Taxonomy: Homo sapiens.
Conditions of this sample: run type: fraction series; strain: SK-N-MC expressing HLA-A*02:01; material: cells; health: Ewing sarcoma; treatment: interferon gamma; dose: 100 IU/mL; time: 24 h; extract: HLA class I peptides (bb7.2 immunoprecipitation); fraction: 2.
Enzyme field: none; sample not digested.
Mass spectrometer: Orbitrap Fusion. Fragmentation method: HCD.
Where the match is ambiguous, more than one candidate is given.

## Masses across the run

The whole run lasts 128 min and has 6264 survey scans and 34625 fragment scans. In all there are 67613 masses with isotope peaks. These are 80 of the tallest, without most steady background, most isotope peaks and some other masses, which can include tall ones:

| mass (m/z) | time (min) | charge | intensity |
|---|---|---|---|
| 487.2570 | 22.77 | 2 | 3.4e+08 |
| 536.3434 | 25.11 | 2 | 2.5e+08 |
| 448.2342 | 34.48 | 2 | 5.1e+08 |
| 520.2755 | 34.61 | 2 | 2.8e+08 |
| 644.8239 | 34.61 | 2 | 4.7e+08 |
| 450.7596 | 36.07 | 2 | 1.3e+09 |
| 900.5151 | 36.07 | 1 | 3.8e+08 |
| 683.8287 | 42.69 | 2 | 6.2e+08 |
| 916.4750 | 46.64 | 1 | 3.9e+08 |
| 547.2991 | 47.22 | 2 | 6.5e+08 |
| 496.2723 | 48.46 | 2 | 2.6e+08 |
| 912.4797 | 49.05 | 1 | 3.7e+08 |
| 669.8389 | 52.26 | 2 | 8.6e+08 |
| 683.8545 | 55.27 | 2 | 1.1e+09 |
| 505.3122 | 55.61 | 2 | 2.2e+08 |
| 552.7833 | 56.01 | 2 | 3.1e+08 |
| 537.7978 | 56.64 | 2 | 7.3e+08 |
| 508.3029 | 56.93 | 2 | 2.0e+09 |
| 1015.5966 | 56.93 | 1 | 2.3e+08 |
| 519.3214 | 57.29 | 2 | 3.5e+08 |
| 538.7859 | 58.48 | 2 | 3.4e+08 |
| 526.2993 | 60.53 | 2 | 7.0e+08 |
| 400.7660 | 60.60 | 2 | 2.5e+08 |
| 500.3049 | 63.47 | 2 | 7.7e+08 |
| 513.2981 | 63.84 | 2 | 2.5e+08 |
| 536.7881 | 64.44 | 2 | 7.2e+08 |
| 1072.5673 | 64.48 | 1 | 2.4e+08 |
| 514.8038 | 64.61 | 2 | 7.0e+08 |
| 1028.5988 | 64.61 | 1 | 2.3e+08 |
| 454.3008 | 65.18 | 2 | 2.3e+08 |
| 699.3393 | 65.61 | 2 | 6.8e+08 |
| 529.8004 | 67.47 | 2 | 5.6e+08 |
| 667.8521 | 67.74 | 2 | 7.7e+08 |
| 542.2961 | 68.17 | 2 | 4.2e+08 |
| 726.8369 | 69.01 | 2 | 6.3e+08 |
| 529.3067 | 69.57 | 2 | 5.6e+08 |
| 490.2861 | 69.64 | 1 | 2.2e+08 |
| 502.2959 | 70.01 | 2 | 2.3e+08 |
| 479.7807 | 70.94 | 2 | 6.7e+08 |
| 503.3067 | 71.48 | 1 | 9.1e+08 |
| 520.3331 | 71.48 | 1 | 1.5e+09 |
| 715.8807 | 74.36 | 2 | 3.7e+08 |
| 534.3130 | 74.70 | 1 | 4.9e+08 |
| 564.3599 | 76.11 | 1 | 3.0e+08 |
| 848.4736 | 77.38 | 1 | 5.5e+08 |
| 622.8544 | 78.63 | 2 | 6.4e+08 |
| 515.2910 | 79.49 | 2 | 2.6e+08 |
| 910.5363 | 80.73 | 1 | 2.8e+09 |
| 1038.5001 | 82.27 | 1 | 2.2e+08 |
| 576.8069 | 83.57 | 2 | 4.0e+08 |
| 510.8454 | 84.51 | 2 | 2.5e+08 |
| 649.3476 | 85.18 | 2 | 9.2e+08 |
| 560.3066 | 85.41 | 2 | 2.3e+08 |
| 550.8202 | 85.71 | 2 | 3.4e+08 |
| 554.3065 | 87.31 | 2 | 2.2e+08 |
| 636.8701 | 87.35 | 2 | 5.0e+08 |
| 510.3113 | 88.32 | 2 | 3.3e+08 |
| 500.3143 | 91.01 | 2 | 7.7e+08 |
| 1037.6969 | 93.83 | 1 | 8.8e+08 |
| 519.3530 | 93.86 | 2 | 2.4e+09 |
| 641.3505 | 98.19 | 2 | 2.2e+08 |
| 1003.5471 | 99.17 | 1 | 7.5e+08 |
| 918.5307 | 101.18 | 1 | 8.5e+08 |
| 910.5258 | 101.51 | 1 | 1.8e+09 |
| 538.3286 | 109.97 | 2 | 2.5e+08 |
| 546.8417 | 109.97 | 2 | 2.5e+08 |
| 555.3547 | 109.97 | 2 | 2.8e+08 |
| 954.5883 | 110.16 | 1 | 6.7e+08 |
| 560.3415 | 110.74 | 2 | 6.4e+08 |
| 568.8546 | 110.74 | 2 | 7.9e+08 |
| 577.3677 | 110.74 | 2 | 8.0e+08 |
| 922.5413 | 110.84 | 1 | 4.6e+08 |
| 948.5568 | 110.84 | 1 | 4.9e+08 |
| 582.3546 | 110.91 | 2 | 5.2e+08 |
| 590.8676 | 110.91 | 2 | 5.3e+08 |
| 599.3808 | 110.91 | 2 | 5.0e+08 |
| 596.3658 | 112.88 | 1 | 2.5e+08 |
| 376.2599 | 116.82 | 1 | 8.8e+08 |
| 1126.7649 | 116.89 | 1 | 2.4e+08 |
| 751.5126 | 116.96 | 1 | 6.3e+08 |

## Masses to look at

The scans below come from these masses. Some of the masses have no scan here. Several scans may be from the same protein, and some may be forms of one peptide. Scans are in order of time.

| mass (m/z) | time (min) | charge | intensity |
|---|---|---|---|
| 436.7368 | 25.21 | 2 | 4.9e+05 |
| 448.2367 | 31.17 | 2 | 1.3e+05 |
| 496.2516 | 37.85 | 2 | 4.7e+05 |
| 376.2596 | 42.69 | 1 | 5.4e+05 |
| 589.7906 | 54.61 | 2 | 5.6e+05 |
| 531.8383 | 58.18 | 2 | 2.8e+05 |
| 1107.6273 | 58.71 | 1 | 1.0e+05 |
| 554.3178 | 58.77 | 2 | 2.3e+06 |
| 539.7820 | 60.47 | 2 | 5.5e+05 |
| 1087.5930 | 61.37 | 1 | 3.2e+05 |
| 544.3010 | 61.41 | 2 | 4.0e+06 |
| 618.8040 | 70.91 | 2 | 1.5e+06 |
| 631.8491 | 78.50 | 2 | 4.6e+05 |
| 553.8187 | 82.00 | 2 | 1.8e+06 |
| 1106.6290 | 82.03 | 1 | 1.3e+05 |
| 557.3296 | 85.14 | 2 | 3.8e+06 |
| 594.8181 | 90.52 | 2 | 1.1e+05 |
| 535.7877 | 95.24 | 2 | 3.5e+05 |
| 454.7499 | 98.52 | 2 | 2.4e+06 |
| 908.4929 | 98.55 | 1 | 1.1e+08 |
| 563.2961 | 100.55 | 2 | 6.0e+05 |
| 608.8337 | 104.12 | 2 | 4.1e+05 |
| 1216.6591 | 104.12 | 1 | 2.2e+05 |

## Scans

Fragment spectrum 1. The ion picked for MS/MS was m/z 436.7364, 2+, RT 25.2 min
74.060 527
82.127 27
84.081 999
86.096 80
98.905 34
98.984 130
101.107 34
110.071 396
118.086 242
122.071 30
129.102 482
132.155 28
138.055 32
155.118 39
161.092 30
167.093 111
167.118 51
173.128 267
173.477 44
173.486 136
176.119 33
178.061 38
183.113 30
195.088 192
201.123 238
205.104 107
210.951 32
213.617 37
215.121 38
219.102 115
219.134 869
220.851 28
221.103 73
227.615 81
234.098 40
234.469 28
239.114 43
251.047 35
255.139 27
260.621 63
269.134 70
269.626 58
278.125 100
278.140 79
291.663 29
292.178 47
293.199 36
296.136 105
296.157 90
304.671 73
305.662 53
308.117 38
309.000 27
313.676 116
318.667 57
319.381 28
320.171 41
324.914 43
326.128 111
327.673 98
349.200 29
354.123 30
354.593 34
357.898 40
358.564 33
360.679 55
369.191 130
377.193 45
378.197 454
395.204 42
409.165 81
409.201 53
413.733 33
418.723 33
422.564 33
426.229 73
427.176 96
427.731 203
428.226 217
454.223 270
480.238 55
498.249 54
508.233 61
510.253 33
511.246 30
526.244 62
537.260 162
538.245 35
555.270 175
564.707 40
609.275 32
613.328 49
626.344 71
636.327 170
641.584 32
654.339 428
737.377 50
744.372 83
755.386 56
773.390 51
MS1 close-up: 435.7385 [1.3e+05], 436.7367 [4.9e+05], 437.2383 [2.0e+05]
Fragment matches: 118.09 y1 +V, 219.13 y2 +T, 613.33 y6, 744.37 y7 +M, 454.22 b4, 227.62 b4^2, 555.27 b5 +T, 278.14 b5^2, 654.34 b6 +V, 327.67 b6^2, 755.39 b7 +T, 378.20 b7^2, 201.12 y2-H2O, 219.10 b4-NH3^2, 537.26 b5-H2O, 538.25 b5-NH3, 269.13 b5-H2O^2, 269.63 b5-NH3^2, 636.33 b6-H2O, 318.67 b6-H2O^2, 737.38 b7-H2O, 369.19 b7-H2O^2, 101.11 a1, 426.23 a4, 626.34 a6, 427.73 prec-H2O^2, 428.23 prec-NH3^2, 167.09 int(GH-CO), 195.09 int(GH), 221.10 int(HT-H2O), 239.11 int(HT), 278.13 int(GHT-H2O), 296.14 int(GHT), 326.13 int(MGH), 395.20 int(GHTV), 427.18 int(MGHT), 74.06 imm(T), 84.08 imm(K-NH3), 110.07 imm(H)
Proposed sequence: KMGHTVTV 99%
Protein: Cytokine-like nuclear factor N-PAC (GLYR1, Q49A26)

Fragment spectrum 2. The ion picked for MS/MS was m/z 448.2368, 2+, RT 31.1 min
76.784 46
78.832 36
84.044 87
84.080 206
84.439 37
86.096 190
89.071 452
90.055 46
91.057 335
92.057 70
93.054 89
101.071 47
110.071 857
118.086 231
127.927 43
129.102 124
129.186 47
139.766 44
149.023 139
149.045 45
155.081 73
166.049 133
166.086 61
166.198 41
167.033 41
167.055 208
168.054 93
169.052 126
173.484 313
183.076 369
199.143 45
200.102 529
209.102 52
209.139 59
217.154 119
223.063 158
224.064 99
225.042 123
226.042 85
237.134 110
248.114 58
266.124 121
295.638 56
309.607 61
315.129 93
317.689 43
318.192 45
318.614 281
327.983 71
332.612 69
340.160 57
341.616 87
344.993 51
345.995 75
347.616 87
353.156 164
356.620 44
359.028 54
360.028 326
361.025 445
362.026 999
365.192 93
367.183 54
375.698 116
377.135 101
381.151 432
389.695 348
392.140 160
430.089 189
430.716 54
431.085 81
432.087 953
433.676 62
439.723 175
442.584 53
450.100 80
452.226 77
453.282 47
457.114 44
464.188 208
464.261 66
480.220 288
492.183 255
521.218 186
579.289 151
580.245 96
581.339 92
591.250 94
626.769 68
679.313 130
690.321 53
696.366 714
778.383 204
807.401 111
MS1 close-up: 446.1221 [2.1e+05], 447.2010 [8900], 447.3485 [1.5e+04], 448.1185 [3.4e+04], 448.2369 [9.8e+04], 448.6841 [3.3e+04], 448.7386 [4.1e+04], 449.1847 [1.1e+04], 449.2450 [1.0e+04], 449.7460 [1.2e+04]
Fragment matches: 118.09 y1 +V, 217.15 y2 +V, 453.28 y4 +HV, 581.34 y6 +GA, 696.37 y7 +D, 200.10 b2 +AQ, 315.13 b3 +D, 580.25 b6 +GAH, 679.31 b7 +V, 340.16 b7^2, 778.38 b8 +V, 389.70 b8^2, 199.14 y2-H2O, 807.40 y8-NH3, 183.08 b2-NH3, 439.72 prec-NH3^2, 266.12 int(GAH), 365.19 int(GAHV), 381.15 int(DGAH), 84.04 imm(Q-NH3), 101.07 imm(Q), 110.07 imm(H)
Proposed sequence: AQDGAHVVV 99%
Protein: Dehydrogenase/reductase SDR family member 4 (DHRS4, Q9BTZ2) (or a close relative)

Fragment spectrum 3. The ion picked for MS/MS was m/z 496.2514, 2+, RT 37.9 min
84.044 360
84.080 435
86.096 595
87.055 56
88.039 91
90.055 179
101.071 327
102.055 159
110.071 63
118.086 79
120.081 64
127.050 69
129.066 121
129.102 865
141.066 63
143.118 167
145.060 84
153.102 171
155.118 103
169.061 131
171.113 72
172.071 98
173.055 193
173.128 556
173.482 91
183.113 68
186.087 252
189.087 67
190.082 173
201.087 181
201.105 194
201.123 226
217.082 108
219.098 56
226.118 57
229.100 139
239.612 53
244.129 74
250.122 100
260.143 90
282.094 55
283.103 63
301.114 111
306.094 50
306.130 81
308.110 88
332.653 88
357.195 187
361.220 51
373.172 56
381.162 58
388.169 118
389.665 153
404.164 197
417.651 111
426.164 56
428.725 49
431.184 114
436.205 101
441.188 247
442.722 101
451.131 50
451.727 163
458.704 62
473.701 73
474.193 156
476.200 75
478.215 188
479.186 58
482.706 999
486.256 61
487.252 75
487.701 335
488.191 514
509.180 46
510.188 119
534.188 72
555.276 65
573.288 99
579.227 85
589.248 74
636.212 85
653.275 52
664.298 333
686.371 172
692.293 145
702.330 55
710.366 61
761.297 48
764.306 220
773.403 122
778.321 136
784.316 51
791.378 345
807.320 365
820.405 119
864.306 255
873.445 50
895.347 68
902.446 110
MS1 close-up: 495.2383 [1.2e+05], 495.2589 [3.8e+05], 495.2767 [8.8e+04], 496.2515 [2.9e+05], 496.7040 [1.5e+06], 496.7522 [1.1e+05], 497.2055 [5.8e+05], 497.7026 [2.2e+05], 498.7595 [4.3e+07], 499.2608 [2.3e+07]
Fragment matches: 90.06 y1 +A, 219.10 y2 +E, 306.13 y3 +S, 791.38 y7, 201.12 b2 +SL, 573.29 b5 +DKE, 686.37 b6 +I, 773.40 b7 +S, 902.45 b8 +E, 451.73 b8^2, 201.09 y2-H2O, 183.11 b2-H2O, 555.28 b5-H2O, 442.72 b8-H2O^2, 173.13 a2, 373.17 int(DKE), 486.26 int(LDKE), 84.04 imm(E-H2O), 84.08 imm(K-NH3), 86.10 imm(L/I), 88.04 imm(D), 102.06 imm(E)
Proposed sequence: SLDKEISEA 85%; or KLEDSLSEA 10%
Protein: Bcl-2-like protein 13 (BCL2L13, Q9BXK5)

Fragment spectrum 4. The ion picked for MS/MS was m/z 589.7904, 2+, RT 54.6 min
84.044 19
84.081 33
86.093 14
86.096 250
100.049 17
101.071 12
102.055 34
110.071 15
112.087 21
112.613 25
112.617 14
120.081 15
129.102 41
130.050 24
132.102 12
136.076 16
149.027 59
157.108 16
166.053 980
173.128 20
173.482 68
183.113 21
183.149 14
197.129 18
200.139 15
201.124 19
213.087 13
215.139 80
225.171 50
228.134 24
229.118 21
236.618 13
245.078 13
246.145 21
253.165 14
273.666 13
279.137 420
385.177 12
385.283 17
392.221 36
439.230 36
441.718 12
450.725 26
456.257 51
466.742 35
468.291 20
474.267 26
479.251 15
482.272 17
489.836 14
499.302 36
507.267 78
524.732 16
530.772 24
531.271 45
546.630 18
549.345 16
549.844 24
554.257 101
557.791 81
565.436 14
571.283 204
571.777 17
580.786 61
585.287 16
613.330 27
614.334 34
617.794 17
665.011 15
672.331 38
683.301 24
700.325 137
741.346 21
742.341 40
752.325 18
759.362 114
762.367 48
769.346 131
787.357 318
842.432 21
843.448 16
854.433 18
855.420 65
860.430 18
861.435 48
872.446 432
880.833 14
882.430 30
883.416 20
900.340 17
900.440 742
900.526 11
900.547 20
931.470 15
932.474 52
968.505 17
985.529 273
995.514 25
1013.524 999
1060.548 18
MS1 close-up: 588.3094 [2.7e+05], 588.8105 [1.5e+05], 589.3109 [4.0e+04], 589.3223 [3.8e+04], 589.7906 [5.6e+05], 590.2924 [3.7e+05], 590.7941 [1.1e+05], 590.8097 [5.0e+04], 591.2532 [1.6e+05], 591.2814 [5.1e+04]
Fragment matches: 166.05 y1 +M(+15.99), 279.14 y2 +L, 392.22 y3 +L, 479.25 y4 +S, 456.26 b4, 571.28 b5 +D, 700.33 b6 +E, 787.36 b7 +S, 900.44 b8 +L, 450.73 b8^2, 1013.52 b9 +L, 507.27 b9^2, 215.14 y2-CH4SO, 253.17 b2-NH3, 439.23 b4-NH3, 554.26 b5-NH3, 683.30 b6-NH3, 769.35 b7-H2O, 385.18 b7-H2O^2, 882.43 b8-H2O, 883.42 b8-NH3, 441.72 b8-H2O^2, 995.51 b9-H2O, 672.33 a6, 759.36 a7, 872.45 a8, 985.53 a9, 557.79 prec-CH4SO^2, 580.79 prec-H2O^2, 173.13 int(SL-CO), 183.11 int(SL-H2O), 201.12 int(SL), 245.08 int(ED), 84.04 imm(E-H2O), 86.10 imm(L/I), 102.06 imm(E), 112.09 imm(R-NH3)
Proposed sequence: RLGEDESLLM(+15.99) 99%
Protein: Serine/threonine-protein phosphatase 6 regulatory subunit 3 (PPP6R3, Q5H9R7)

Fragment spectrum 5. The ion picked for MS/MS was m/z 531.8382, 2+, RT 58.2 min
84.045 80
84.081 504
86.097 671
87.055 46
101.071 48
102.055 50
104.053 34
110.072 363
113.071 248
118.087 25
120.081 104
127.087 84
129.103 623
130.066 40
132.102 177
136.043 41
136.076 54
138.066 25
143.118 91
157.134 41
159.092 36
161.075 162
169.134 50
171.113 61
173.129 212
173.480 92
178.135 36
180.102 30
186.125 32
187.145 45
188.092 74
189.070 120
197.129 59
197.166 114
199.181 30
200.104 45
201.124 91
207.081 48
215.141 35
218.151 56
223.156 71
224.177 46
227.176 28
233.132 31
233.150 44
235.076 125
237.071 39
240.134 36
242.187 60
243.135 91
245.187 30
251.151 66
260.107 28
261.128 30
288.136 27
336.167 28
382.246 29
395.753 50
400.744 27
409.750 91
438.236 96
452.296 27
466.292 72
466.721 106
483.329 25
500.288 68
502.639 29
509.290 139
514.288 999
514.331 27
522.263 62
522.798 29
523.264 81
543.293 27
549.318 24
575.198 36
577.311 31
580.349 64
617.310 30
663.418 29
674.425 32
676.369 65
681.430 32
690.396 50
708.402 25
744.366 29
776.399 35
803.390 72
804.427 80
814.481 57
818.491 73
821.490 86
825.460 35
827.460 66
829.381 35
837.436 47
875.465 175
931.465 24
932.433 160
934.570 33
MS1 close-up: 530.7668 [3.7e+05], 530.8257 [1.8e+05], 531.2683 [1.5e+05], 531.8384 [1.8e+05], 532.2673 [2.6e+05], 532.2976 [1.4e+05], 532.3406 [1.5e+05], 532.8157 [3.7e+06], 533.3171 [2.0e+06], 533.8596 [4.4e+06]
Fragment matches: 132.10 y1 +L, 245.19 y2 +I, 382.25 y3 +H, 580.35 y5 +PT, 708.40 y7 +GA, 821.49 y8 +L, 934.57 y9 +L, 242.19 b2 +KL, 483.33 b5 +LGA, 681.43 b7 +PT, 818.49 b8 +H, 409.75 b8^2, 466.29 b9^2 +I, 227.18 y2-H2O, 690.40 y7-H2O, 224.18 b2-H2O, 663.42 b7-H2O, 400.74 b8-H2O^2, 336.17 int(PTH), 84.08 imm(K-NH3), 86.10 imm(L/I), 110.07 imm(H)
Proposed sequence: KLLGAPTHIL 99%
Protein: Mediator of RNA polymerase II transcription subunit 14 (MED14, O60244)
Probable second peptide in the scan: GMAQKTWEL (2+), giving 189.07 b2, 260.11 b3, 617.31 b6, 676.37 y5, 803.39 b7, 804.43 y6, 875.47 y7, 932.43 b8

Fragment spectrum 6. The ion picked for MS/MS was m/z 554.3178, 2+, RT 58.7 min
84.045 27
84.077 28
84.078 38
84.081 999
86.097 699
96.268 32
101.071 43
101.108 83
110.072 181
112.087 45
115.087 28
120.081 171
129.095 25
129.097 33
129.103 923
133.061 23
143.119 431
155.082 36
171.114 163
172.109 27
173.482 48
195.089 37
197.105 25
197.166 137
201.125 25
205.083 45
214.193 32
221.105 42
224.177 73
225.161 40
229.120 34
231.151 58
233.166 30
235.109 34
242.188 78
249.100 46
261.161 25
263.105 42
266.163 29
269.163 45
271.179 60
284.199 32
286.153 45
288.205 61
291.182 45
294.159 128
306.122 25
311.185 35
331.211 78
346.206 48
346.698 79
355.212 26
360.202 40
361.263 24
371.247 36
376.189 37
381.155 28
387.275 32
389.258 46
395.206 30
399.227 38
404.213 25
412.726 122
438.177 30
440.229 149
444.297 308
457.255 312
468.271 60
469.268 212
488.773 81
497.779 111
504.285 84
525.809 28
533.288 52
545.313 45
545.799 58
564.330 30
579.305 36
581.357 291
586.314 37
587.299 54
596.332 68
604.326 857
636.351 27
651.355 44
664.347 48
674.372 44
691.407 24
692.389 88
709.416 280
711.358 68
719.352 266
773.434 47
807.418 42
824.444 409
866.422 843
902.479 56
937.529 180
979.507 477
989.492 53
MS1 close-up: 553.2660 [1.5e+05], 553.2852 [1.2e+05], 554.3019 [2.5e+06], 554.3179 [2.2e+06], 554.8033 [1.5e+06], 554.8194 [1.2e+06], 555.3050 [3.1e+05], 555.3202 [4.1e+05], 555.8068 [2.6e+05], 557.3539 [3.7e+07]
Fragment matches: 288.21 y2 +RL, 387.28 y3 +V, 444.30 y4 +G, 581.36 y5 +H, 291.18 y5^2, 709.42 y6 +Q, 355.21 y6^2, 824.44 y7 +D, 412.73 y7^2, 937.53 y8 +L, 469.27 y8^2, 525.81 y9^2 +L, 171.11 b2 +GL, 284.20 b3 +L, 399.23 b4 +D, 664.35 b6 +QH, 488.77 b9^2 +GVR, 271.18 y2-NH3, 564.33 y5-NH3, 692.39 y6-NH3, 346.70 y6-NH3^2, 807.42 y7-NH3, 404.21 y7-NH3^2, 143.12 a2, 636.35 a6, 545.31 prec-H2O^2, 294.16 int(HGV), 381.16 int(DQH), 438.18 int(DQHG), 84.05 imm(Q-NH3), 86.10 imm(L/I), 101.07 imm(Q), 110.07 imm(H), 112.09 imm(R-NH3)
Proposed sequence: GLLDQHGVRL 99%
Protein: Prostamide/prostaglandin F synthase (PRXL2B, Q8TBF2)
Probable second peptide in the scan: KLFDFPGRGA (2+), giving 242.19 b2, 360.20 y4, 389.26 b3, 457.26 y5, 504.29 b4, 604.33 y6, 651.36 b5, 719.35 y7, 866.42 y8, 979.51 y9

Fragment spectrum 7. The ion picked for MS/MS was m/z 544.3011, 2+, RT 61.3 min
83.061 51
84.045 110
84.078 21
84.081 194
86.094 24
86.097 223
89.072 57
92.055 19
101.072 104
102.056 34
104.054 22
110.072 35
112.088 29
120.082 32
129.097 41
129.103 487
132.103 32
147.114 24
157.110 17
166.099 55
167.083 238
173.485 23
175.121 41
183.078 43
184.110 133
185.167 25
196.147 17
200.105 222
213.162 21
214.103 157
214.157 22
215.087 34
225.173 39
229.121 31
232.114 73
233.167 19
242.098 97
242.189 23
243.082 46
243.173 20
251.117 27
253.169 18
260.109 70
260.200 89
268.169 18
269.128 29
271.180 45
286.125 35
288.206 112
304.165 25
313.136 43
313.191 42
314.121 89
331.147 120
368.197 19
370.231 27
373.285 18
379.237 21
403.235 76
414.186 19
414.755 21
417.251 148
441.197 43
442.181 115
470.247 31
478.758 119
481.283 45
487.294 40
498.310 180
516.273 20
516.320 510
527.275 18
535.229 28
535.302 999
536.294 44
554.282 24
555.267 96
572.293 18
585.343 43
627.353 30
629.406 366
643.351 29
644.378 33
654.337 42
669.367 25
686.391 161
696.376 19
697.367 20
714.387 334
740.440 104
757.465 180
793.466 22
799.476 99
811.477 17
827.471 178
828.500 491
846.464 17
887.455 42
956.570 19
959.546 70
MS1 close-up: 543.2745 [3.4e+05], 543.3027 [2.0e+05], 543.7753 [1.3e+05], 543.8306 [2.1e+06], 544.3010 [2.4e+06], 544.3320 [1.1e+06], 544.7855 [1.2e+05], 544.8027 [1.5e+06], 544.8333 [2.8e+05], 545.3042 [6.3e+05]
Fragment matches: 132.10 y1 +L, 288.21 y2 +R, 417.25 y3 +E, 516.32 y4 +V, 629.41 y5 +I, 757.47 y6 +Q, 379.24 y6^2, 828.50 y7 +A, 414.76 y7^2, 959.55 y8 +M, 260.11 b2 +QM, 331.15 b3 +A, 572.29 b5 +QI, 478.76 b8^2 +VER, 271.18 y2-NH3, 498.31 y4-H2O, 740.44 y6-NH3, 370.23 y6-H2O^2, 811.48 y7-NH3, 242.10 b2-H2O, 243.08 b2-NH3, 313.14 b3-H2O, 314.12 b3-NH3, 441.20 b4-H2O, 442.18 b4-NH3, 554.28 b5-H2O, 555.27 b5-NH3, 654.34 b6-NH3, 470.25 b8-NH3^2, 101.07 a1, 232.11 a2, 535.30 prec-H2O^2, 185.17 int(IV-CO), 200.11 int(AQ), 213.16 int(IV), 229.12 int(VE), 313.19 int(AQI), 84.05 imm(E-H2O), 86.10 imm(L/I), 102.06 imm(E), 104.05 imm(M), 112.09 imm(R-NH3)
Proposed sequence: QMAQIVERL 99%
Protein: Probable E3 ubiquitin-protein ligase HERC1 (HERC1, Q15751)
Probable second peptide in the scan: RLLDSEIKI (2+), giving 260.20 y2, 373.29 y3, 585.34 b5, 714.39 b6, 827.47 b7

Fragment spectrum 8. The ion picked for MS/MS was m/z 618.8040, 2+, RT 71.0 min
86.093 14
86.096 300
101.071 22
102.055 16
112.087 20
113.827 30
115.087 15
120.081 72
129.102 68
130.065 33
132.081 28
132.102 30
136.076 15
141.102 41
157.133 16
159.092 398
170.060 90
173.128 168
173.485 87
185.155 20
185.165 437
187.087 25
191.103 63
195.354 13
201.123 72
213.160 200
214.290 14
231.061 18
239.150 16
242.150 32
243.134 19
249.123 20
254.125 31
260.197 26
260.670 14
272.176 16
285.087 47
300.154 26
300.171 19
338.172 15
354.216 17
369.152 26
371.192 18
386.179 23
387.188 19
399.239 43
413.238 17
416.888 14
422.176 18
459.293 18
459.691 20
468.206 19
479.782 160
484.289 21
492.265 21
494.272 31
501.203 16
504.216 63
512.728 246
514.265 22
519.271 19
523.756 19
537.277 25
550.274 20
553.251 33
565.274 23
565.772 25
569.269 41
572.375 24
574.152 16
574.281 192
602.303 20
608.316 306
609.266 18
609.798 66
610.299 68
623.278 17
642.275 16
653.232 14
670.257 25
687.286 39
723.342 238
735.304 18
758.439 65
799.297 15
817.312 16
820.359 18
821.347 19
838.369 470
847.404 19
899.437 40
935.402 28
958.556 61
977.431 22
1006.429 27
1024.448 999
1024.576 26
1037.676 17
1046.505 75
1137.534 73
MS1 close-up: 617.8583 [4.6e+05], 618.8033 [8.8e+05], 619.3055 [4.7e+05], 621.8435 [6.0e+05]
Fragment matches: 191.10 y2 +TA, 338.17 y3 +F, 494.27 y4 +R, 608.32 y5 +N, 723.34 y6 +D, 838.37 y7 +D, 1024.45 y8 +W, 512.73 y8^2, 1137.53 y9 +L, 569.27 y9^2, 213.16 b2 +VL, 399.24 b3 +W, 514.27 b4 +D, 899.44 b7 +DNR, 1046.51 b8 +F, 523.76 b8^2, 574.28 b9^2 +T, 820.36 y7-H2O, 821.35 y7-NH3, 1006.43 y8-H2O, 504.22 y8-NH3^2, 565.27 b9-H2O^2, 565.77 b9-NH3^2, 185.17 a2, 609.80 prec-H2O^2, 231.06 int(DD), 249.12 int(FT), 272.18 int(LW-CO), 300.17 int(LW), 386.18 int(DNR), 501.20 int(DDNR), 519.27 int(NRFT), 86.10 imm(L/I), 112.09 imm(R-NH3), 120.08 imm(F), 159.09 imm(W), 610.30 prec-H2O^2 13C
Proposed sequence: VLWDDNRFTA 99%
Protein: Protein argonaute-1 (AGO1, Q9UL18)

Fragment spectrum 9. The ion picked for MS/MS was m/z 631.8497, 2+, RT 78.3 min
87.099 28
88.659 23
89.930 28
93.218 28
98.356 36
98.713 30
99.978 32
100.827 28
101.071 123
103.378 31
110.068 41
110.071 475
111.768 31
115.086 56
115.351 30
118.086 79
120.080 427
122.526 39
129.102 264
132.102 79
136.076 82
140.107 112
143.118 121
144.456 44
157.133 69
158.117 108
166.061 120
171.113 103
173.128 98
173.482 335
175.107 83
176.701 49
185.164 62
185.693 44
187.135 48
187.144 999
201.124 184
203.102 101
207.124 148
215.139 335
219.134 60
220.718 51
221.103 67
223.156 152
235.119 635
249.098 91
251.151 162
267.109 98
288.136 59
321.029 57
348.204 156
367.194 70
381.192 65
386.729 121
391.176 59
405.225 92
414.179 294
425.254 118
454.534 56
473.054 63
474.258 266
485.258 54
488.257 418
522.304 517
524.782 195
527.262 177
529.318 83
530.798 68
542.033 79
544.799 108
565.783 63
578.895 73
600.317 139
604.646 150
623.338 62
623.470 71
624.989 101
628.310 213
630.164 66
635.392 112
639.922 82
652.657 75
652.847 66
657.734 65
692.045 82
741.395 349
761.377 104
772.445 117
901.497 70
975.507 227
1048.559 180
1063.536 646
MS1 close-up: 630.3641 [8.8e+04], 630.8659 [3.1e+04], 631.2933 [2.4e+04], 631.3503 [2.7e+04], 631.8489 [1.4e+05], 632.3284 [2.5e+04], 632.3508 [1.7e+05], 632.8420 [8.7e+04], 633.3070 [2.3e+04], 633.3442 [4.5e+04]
Fragment matches: 118.09 y1 +V, 175.11 y2 +G, 425.25 y4 +HI, 522.30 y5 +P, 635.39 y6 +L, 772.45 y7 +H, 386.73 y7^2, 901.50 y8 +E, 1048.56 y9 +F, 524.78 y9^2, 215.14 b2 +TL, 628.31 b5 +FEH, 741.40 b6 +L, 975.51 b8 +PH, 488.26 b8^2, 544.80 b9^2 +I, 187.14 a2, 600.32 a5, 623.34 prec-NH3^2, 143.12 int(IG-CO), 171.11 int(IG), 207.12 int(PH-CO), 223.16 int(HL-CO), 235.12 int(PH), 249.10 int(EH-H2O), 251.15 int(HL), 267.11 int(EH), 348.20 int(HLP), 405.23 int(PHIG), 414.18 int(FEH), 527.26 int(LFEH), 110.07 imm(H), 120.08 imm(F)
Proposed sequence: TLFEHLPHIGV 99%
Protein: Growth factor receptor-bound protein 14 (GRB14, Q14449)

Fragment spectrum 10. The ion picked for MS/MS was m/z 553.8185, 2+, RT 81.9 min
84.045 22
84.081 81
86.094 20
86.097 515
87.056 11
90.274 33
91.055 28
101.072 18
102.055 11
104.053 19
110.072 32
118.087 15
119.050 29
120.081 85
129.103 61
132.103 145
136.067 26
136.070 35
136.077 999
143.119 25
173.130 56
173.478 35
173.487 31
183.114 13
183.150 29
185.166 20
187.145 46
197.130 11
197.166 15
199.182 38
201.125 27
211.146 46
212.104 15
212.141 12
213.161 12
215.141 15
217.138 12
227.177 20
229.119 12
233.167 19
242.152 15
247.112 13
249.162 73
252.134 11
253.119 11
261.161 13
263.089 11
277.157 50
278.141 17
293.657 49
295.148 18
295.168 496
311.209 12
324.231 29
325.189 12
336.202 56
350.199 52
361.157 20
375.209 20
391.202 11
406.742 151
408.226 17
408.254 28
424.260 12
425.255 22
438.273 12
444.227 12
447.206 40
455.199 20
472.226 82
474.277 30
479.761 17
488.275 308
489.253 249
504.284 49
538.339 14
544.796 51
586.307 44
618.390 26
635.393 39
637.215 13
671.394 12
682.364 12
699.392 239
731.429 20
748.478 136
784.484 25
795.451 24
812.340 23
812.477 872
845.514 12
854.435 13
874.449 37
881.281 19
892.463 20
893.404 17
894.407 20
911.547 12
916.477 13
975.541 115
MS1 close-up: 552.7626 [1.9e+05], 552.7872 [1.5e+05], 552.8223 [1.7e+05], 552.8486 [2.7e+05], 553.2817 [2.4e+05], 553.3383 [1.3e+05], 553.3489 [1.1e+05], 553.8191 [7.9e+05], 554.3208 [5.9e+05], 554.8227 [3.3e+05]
Fragment matches: 132.10 y1 +L, 295.17 y2 +Y, 408.25 y3 +L, 618.39 y5 +PL, 375.21 b3 +KM(+15.99)V, 489.25 b4 +N, 586.31 b5 +P, 293.66 b5^2, 699.39 b6 +L, 350.20 b6^2, 812.48 b7 +L, 406.74 b7^2, 975.54 b8 +Y, 488.28 b8^2, 277.16 y2-H2O, 212.14 b2-CH4SO, 311.21 b3-CH4SO, 425.26 b4-CH4SO, 472.23 b4-NH3, 635.39 b6-CH4SO, 682.36 b6-NH3, 748.48 b7-CH4SO, 795.45 b7-NH3, 911.55 b8-CH4SO, 479.76 b8-NH3^2, 671.39 a6, 784.48 a7, 183.15 int(PL-CO), 199.18 int(LL-CO), 211.15 int(PL), 212.10 int(NP), 227.18 int(LL), 247.11 int(M(+15.99)V), 324.23 int(PLL), 325.19 int(NPL), 361.16 int(M(+15.99)VN), 424.26 int(VNPL), 438.27 int(NPLL), 84.08 imm(K-NH3), 86.10 imm(L/I), 87.06 imm(N), 104.05 imm(M), 136.08 imm(Y)
Proposed sequence: KM(+15.99)VNPLLYL 99%
Protein: Large ribosomal subunit protein bL36m (MRPL36, Q9P0J6)

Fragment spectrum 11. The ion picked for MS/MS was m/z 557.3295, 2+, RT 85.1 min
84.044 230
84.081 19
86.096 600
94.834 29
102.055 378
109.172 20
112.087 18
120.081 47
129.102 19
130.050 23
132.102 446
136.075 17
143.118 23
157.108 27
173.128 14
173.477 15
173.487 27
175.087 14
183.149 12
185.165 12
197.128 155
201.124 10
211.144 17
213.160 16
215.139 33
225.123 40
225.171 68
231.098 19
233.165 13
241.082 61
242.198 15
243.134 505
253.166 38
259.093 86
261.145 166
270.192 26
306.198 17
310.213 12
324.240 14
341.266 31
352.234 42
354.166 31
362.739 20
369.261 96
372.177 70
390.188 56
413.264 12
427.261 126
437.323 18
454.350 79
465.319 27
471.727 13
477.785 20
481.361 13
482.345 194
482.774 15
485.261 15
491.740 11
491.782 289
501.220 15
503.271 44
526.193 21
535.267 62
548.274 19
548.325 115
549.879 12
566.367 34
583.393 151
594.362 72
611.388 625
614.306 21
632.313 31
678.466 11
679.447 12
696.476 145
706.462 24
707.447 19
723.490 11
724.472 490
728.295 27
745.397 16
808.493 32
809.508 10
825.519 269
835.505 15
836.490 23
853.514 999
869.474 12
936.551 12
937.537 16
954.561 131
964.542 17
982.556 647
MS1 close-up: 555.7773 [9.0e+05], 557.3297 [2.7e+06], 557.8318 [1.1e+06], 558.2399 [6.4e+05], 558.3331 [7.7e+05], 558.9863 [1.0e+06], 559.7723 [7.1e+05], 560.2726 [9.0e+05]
Fragment matches: 132.10 y1 +L, 261.15 y2 +E, 390.19 y3 +E, 503.27 y4 +L, 632.31 y5 +E, 745.40 y6 +I, 270.19 b2 +RL, 369.26 b3 +V, 482.35 b4 +I, 611.39 b5 +E, 306.20 b5^2, 724.47 b6 +L, 362.74 b6^2, 853.51 b7 +E, 427.26 b7^2, 982.56 b8 +E, 491.78 b8^2, 243.13 y2-H2O, 372.18 y3-H2O, 485.26 y4-H2O, 614.31 y5-H2O, 253.17 b2-NH3, 352.23 b3-NH3, 465.32 b4-NH3, 233.17 b4-NH3^2, 594.36 b5-NH3, 706.46 b6-H2O, 707.45 b6-NH3, 835.51 b7-H2O, 836.49 b7-NH3, 964.54 b8-H2O, 482.77 b8-H2O^2, 242.20 a2, 341.27 a3, 454.35 a4, 583.39 a5, 696.48 a6, 825.52 a7, 954.56 a8, 548.33 prec-H2O^2, 185.17 int(LV-CO), 213.16 int(LV), 231.10 int(EE-CO), 241.08 int(EE-H2O), 259.09 int(EE), 501.22 int(ELEE), 84.04 imm(E-H2O), 86.10 imm(L/I), 102.06 imm(E), 112.09 imm(R-NH3)
Proposed sequence: RLVIELEEL 99%
Protein: Protein CMSS1 (CMSS1, Q9BQ75)

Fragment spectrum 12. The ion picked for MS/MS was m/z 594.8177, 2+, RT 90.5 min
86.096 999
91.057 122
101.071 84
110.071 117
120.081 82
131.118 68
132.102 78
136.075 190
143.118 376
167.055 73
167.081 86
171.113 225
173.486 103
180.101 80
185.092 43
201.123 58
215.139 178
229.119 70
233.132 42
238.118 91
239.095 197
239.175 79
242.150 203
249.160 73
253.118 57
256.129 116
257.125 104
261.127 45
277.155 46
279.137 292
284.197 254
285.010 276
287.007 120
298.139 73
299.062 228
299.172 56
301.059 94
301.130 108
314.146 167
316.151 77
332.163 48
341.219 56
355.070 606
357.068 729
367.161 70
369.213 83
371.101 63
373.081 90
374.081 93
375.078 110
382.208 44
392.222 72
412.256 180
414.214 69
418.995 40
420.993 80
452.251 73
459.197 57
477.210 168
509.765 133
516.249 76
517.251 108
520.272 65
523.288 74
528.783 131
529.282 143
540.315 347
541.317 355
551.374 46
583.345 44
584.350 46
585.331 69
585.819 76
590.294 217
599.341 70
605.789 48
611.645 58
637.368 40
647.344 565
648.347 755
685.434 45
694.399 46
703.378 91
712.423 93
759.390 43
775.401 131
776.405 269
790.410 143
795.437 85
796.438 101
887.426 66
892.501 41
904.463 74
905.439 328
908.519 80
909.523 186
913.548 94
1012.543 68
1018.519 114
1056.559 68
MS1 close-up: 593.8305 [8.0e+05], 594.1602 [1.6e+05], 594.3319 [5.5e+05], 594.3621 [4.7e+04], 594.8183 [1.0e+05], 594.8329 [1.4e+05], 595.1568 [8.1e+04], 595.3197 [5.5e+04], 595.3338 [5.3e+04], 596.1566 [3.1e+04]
Fragment matches: 314.15 y3 +HSA, 477.21 y4 +Y, 590.29 y5 +I, 703.38 y6 +L, 790.41 y7 +S, 905.44 y8 +D, 1018.52 y9 +I, 509.77 y9^2, 171.11 b2 +GL, 284.20 b3 +I, 599.34 b6 +DSL, 712.42 b7 +I, 1012.54 b9 +YH, 459.20 y4-H2O, 887.43 y8-H2O, 143.12 a2, 298.14 int(IDS-H2O), 316.15 int(IDS), 414.21 int(IYH), 86.10 imm(L/I), 110.07 imm(H), 136.08 imm(Y)
Proposed sequence: GLIDSLIYHSA 99%
Protein: Endoplasmic reticulum-Golgi intermediate compartment protein 3 (ERGIC3, Q9Y282)
Probable second peptide in the scan: GLLQQPSALM(+15.99)L (2+), giving 132.10 y1, 279.14 y2, 392.22 y3, 412.26 b4, 540.32 b5, 637.37 b6, 647.34 y6, 775.40 y7, 795.44 b8, 908.52 b9

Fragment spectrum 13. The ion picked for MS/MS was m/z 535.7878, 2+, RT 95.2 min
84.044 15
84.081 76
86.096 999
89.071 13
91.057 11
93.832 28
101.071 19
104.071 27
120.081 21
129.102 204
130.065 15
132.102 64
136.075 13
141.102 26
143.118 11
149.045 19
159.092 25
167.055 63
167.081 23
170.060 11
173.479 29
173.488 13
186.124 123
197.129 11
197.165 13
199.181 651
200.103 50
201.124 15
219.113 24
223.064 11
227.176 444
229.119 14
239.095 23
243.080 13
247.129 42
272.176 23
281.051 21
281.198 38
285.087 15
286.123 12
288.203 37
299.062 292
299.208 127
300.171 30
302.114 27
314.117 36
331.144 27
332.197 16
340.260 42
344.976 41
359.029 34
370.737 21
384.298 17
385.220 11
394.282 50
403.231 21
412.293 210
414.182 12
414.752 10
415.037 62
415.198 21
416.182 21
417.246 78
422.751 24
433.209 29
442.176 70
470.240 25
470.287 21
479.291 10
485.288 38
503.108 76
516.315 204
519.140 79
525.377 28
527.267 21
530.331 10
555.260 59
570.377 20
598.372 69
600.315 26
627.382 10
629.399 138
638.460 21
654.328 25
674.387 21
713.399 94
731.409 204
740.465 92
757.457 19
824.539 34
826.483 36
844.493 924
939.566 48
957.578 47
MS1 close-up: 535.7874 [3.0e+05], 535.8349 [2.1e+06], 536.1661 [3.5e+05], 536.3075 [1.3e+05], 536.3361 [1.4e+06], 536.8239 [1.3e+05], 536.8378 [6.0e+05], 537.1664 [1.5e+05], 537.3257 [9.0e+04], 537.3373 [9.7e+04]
Relative to scan 7, the neutral mass is about 17.03 Da lighter. The peaks in common include that scan's y1, y2, y3, y4, y5, y6 and y7^2. Shifted by that mass, divided by the ion's charge: that scan's b2 to 243.08, b3 to 314.12, b5 to 555.26, b8^2 to 470.24.
Fragment matches: 132.10 y1 +L, 288.20 y2 +R, 417.25 y3 +E, 516.32 y4 +V, 629.40 y5 +I, 757.46 y6 +Q, 414.75 y7^2 +A, 243.08 b2 +(-17.03)-QM, 314.12 b3 +A, 442.18 b4 +Q, 555.26 b5 +I, 654.33 b6 +V, 470.24 b8^2 +ER, 84.04 a1, 286.12 a3, 414.18 a4, 527.27 a5, 331.14 int(MAQ), 385.22 int(VER), 86.10 imm(L/I), 101.07 imm(Q)
Proposed sequence: (-17.03)-QMAQIVERL 99%
Protein: Probable E3 ubiquitin-protein ligase HERC1 (HERC1, Q15751)
Probable second peptide in the scan: IILGKIWDL (2+), giving 227.18 b2, 247.13 y2, 340.26 b3, 433.21 y3, 525.38 b5, 638.46 b6, 674.39 y5, 731.41 y6, 824.54 b7, 844.49 y7, 939.57 b8, 957.58 y8

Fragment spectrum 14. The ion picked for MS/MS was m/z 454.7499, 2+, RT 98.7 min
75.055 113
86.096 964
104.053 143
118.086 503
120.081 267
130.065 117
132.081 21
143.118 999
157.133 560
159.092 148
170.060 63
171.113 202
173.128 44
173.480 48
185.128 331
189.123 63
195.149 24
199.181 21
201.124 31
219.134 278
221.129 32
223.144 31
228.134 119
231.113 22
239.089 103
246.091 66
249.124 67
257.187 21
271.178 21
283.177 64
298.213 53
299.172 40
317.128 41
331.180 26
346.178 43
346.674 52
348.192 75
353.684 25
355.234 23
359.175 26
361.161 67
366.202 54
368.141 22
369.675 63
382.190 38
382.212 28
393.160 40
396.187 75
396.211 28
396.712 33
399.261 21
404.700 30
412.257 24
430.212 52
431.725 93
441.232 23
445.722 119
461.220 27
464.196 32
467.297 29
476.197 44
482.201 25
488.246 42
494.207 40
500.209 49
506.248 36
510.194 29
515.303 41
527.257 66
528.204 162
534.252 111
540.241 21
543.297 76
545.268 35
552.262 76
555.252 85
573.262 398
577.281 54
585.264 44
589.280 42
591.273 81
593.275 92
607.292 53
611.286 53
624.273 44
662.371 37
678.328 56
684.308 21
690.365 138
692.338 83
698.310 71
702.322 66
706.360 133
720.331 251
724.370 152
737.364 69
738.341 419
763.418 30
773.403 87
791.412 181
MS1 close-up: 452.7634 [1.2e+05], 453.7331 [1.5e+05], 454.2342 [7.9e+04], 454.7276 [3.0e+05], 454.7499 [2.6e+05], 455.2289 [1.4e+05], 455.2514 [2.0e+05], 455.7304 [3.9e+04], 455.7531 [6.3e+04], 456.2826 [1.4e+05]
Fragment matches: 118.09 y1 +V, 219.13 y2 +T, 366.20 y3 +F, 611.29 y6 +GGM, 724.37 y7 +I, 185.13 b2 +AI, 298.21 b3 +I, 355.23 b4 +G, 412.26 b5 +G, 543.30 b6 +M, 690.37 b7 +F, 791.41 b8 +T, 201.12 y2-H2O, 348.19 y3-H2O, 593.28 y6-H2O, 706.36 y7-H2O, 773.40 b8-H2O, 157.13 a2, 515.30 a6, 662.37 a7, 763.42 a8, 143.12 int(IG-CO), 171.11 int(IG), 221.13 int(FT-CO), 228.13 int(IGG), 231.11 int(FT-H2O), 246.09 int(GGM), 249.12 int(FT), 359.18 int(IGGM), 393.16 int(GGMF), 86.10 imm(L/I), 104.05 imm(M), 120.08 imm(F)
Proposed sequence: AIIGGMFTV 99%
Protein: Endoplasmic reticulum-Golgi intermediate compartment protein 3 (ERGIC3, Q9Y282)

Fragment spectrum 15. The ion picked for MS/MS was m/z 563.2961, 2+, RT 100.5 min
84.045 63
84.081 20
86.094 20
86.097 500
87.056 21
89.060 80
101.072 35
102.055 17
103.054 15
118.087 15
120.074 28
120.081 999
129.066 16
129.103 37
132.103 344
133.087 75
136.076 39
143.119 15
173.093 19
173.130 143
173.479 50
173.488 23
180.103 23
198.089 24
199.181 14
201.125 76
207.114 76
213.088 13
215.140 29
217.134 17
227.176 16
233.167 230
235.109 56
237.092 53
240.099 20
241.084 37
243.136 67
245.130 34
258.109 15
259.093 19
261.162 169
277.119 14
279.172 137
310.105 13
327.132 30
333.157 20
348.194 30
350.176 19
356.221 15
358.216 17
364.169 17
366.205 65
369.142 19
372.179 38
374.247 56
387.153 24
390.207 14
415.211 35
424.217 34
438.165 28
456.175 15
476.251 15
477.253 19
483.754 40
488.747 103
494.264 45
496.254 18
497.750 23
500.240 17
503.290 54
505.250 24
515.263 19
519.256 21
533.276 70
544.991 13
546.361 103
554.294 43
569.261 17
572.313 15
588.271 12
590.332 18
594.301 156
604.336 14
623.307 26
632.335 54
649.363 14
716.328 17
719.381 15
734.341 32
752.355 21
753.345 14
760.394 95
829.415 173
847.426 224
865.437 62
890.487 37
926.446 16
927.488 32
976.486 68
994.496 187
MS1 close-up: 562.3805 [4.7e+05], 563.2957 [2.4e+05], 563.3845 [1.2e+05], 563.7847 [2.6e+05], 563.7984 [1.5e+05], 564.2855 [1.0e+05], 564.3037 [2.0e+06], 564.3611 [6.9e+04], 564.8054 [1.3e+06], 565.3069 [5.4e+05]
Fragment matches: 132.10 y1 +L, 279.17 y2 +F, 366.21 y3 +S, 494.26 y4 +Q, 623.31 y5 +E, 752.36 y6 +E, 865.44 y7 +I, 261.16 b2 +FI, 374.25 b3 +I, 503.29 b4 +E, 632.34 b5 +E, 760.39 b6 +Q, 847.43 b7 +S, 994.50 b8 +F, 348.19 y3-H2O, 476.25 y4-H2O, 734.34 y6-H2O, 829.42 b7-H2O, 976.49 b8-H2O, 233.17 a2, 604.34 a5, 554.29 prec-H2O^2, 199.18 int(II-CO), 207.11 int(SF-CO), 215.14 int(IE-CO), 227.18 int(II), 235.11 int(SF), 240.10 int(EQ-H2O), 241.08 int(EE-H2O), 243.14 int(IE), 258.11 int(EQ), 259.09 int(EE), 356.22 int(IIE), 369.14 int(EEQ-H2O), 372.18 int(IEE), 387.15 int(EEQ), 500.24 int(IEEQ), 84.05 imm(E-H2O), 86.10 imm(L/I), 101.07 imm(Q), 102.06 imm(E), 120.08 imm(F)
Proposed sequence: FIIEEQSFL 99%
Protein: M-phase phosphoprotein 6 (MPHOSPH6, Q99547)

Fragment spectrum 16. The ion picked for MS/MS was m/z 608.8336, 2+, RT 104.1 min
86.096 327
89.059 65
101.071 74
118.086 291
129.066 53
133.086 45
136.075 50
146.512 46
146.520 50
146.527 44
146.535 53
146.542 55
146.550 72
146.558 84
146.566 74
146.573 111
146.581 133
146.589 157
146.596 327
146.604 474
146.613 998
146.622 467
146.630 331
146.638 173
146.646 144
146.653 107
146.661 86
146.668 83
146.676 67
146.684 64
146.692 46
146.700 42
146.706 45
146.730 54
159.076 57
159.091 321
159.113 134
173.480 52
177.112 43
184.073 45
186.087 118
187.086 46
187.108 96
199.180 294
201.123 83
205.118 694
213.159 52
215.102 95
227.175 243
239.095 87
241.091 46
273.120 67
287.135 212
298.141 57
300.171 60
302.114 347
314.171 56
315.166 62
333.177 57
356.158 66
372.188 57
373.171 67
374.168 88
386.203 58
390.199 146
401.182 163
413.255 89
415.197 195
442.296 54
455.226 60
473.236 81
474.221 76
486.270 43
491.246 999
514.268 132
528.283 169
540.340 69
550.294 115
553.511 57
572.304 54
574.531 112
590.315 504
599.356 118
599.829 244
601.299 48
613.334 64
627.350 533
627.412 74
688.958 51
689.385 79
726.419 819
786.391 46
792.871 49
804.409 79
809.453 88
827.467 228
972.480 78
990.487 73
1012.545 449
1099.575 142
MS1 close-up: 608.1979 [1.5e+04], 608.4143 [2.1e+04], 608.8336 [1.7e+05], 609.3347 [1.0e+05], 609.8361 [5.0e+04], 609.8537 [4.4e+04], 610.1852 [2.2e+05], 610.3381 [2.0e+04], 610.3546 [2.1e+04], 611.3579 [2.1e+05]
Fragment matches: 118.09 y1 +V, 205.12 y2 +S, 333.18 y3 +Q, 390.20 y4 +G, 491.25 y5 +T, 590.32 y6 +V, 689.39 y7 +V, 804.41 y8 +D, 990.49 y9 +W, 227.18 b2 +LL, 413.26 b3 +W, 528.28 b4 +D, 627.35 b5 +V, 726.42 b6 +V, 827.47 b7 +T, 1012.55 b9 +GQ, 1099.58 b10 +S, 187.11 y2-H2O, 315.17 y3-H2O, 372.19 y4-H2O, 373.17 y4-NH3, 473.24 y5-H2O, 474.22 y5-NH3, 572.30 y6-H2O, 972.48 y9-H2O, 809.45 b7-H2O, 199.18 a2, 599.36 a5, 599.83 prec-H2O^2, 159.08 int(TG), 186.09 int(GQ), 201.12 int(VT), 215.10 int(DV), 273.12 int(GQS), 287.14 int(TGQ), 300.17 int(LW), 302.11 int(WD), 314.17 int(DVV), 374.17 int(TGQS), 386.20 int(VTGQ), 401.18 int(WDV), 415.20 int(LWD), 514.27 int(LWDV), 86.10 imm(L/I), 101.07 imm(Q), 159.09 imm(W)
Proposed sequence: LLWDVVTGQSV 99%
Protein: WD repeat-containing protein 31 (WDR31, Q8NA23)

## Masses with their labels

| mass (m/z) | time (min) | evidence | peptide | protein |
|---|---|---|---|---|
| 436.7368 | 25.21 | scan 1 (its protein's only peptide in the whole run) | KMGHTVTV | GLYR1 (rests on one peptide) |
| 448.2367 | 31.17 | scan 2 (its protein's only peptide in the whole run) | AQDGAHVVV | DHRS4 (or a close relative) (rests on one peptide) |
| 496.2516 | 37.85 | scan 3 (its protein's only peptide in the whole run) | SLDKEISEA | BCL2L13 (rests on one peptide) |
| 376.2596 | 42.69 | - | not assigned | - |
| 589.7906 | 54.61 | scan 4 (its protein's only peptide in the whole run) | RLGEDESLLM(+15.99) | PPP6R3 (rests on one peptide) |
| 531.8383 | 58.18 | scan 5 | KLLGAPTHIL | MED14 |
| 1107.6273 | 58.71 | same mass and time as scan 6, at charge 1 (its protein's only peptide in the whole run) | GLLDQHGVRL | PRXL2B (rests on one peptide) |
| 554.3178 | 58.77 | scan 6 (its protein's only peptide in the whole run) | GLLDQHGVRL | PRXL2B (rests on one peptide) |
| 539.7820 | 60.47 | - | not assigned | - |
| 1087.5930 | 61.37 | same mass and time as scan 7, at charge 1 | QMAQIVERL | HERC1 |
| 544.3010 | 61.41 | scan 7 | QMAQIVERL | HERC1 |
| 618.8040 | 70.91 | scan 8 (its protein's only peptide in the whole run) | VLWDDNRFTA | AGO1 (rests on one peptide) |
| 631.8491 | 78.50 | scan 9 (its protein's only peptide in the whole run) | TLFEHLPHIGV | GRB14 (rests on one peptide) |
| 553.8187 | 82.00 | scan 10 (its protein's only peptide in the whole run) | KM(+15.99)VNPLLYL | MRPL36 (rests on one peptide) |
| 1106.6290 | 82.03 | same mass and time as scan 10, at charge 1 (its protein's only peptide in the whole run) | KM(+15.99)VNPLLYL | MRPL36 (rests on one peptide) |
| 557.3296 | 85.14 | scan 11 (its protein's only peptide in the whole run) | RLVIELEEL | CMSS1 (rests on one peptide) |
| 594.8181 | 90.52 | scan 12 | GLIDSLIYHSA | ERGIC3 |
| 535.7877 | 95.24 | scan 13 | (-17.03)-QMAQIVERL | HERC1 |
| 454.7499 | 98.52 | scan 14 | AIIGGMFTV | ERGIC3 |
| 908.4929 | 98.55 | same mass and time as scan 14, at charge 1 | AIIGGMFTV | ERGIC3 |
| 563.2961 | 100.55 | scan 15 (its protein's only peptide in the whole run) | FIIEEQSFL | MPHOSPH6 (rests on one peptide) |
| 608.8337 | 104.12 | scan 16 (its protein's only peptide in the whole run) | LLWDVVTGQSV | WDR31 (rests on one peptide) |
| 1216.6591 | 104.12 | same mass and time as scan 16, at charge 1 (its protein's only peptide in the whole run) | LLWDVVTGQSV | WDR31 (rests on one peptide) |

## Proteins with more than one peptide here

- Scans 12 and 14: 2 peptides of Endoplasmic reticulum-Golgi intermediate compartment protein 3 (ERGIC3, Q9Y282). These scans cover residues 350-358 and 360-370 of its 383 residues.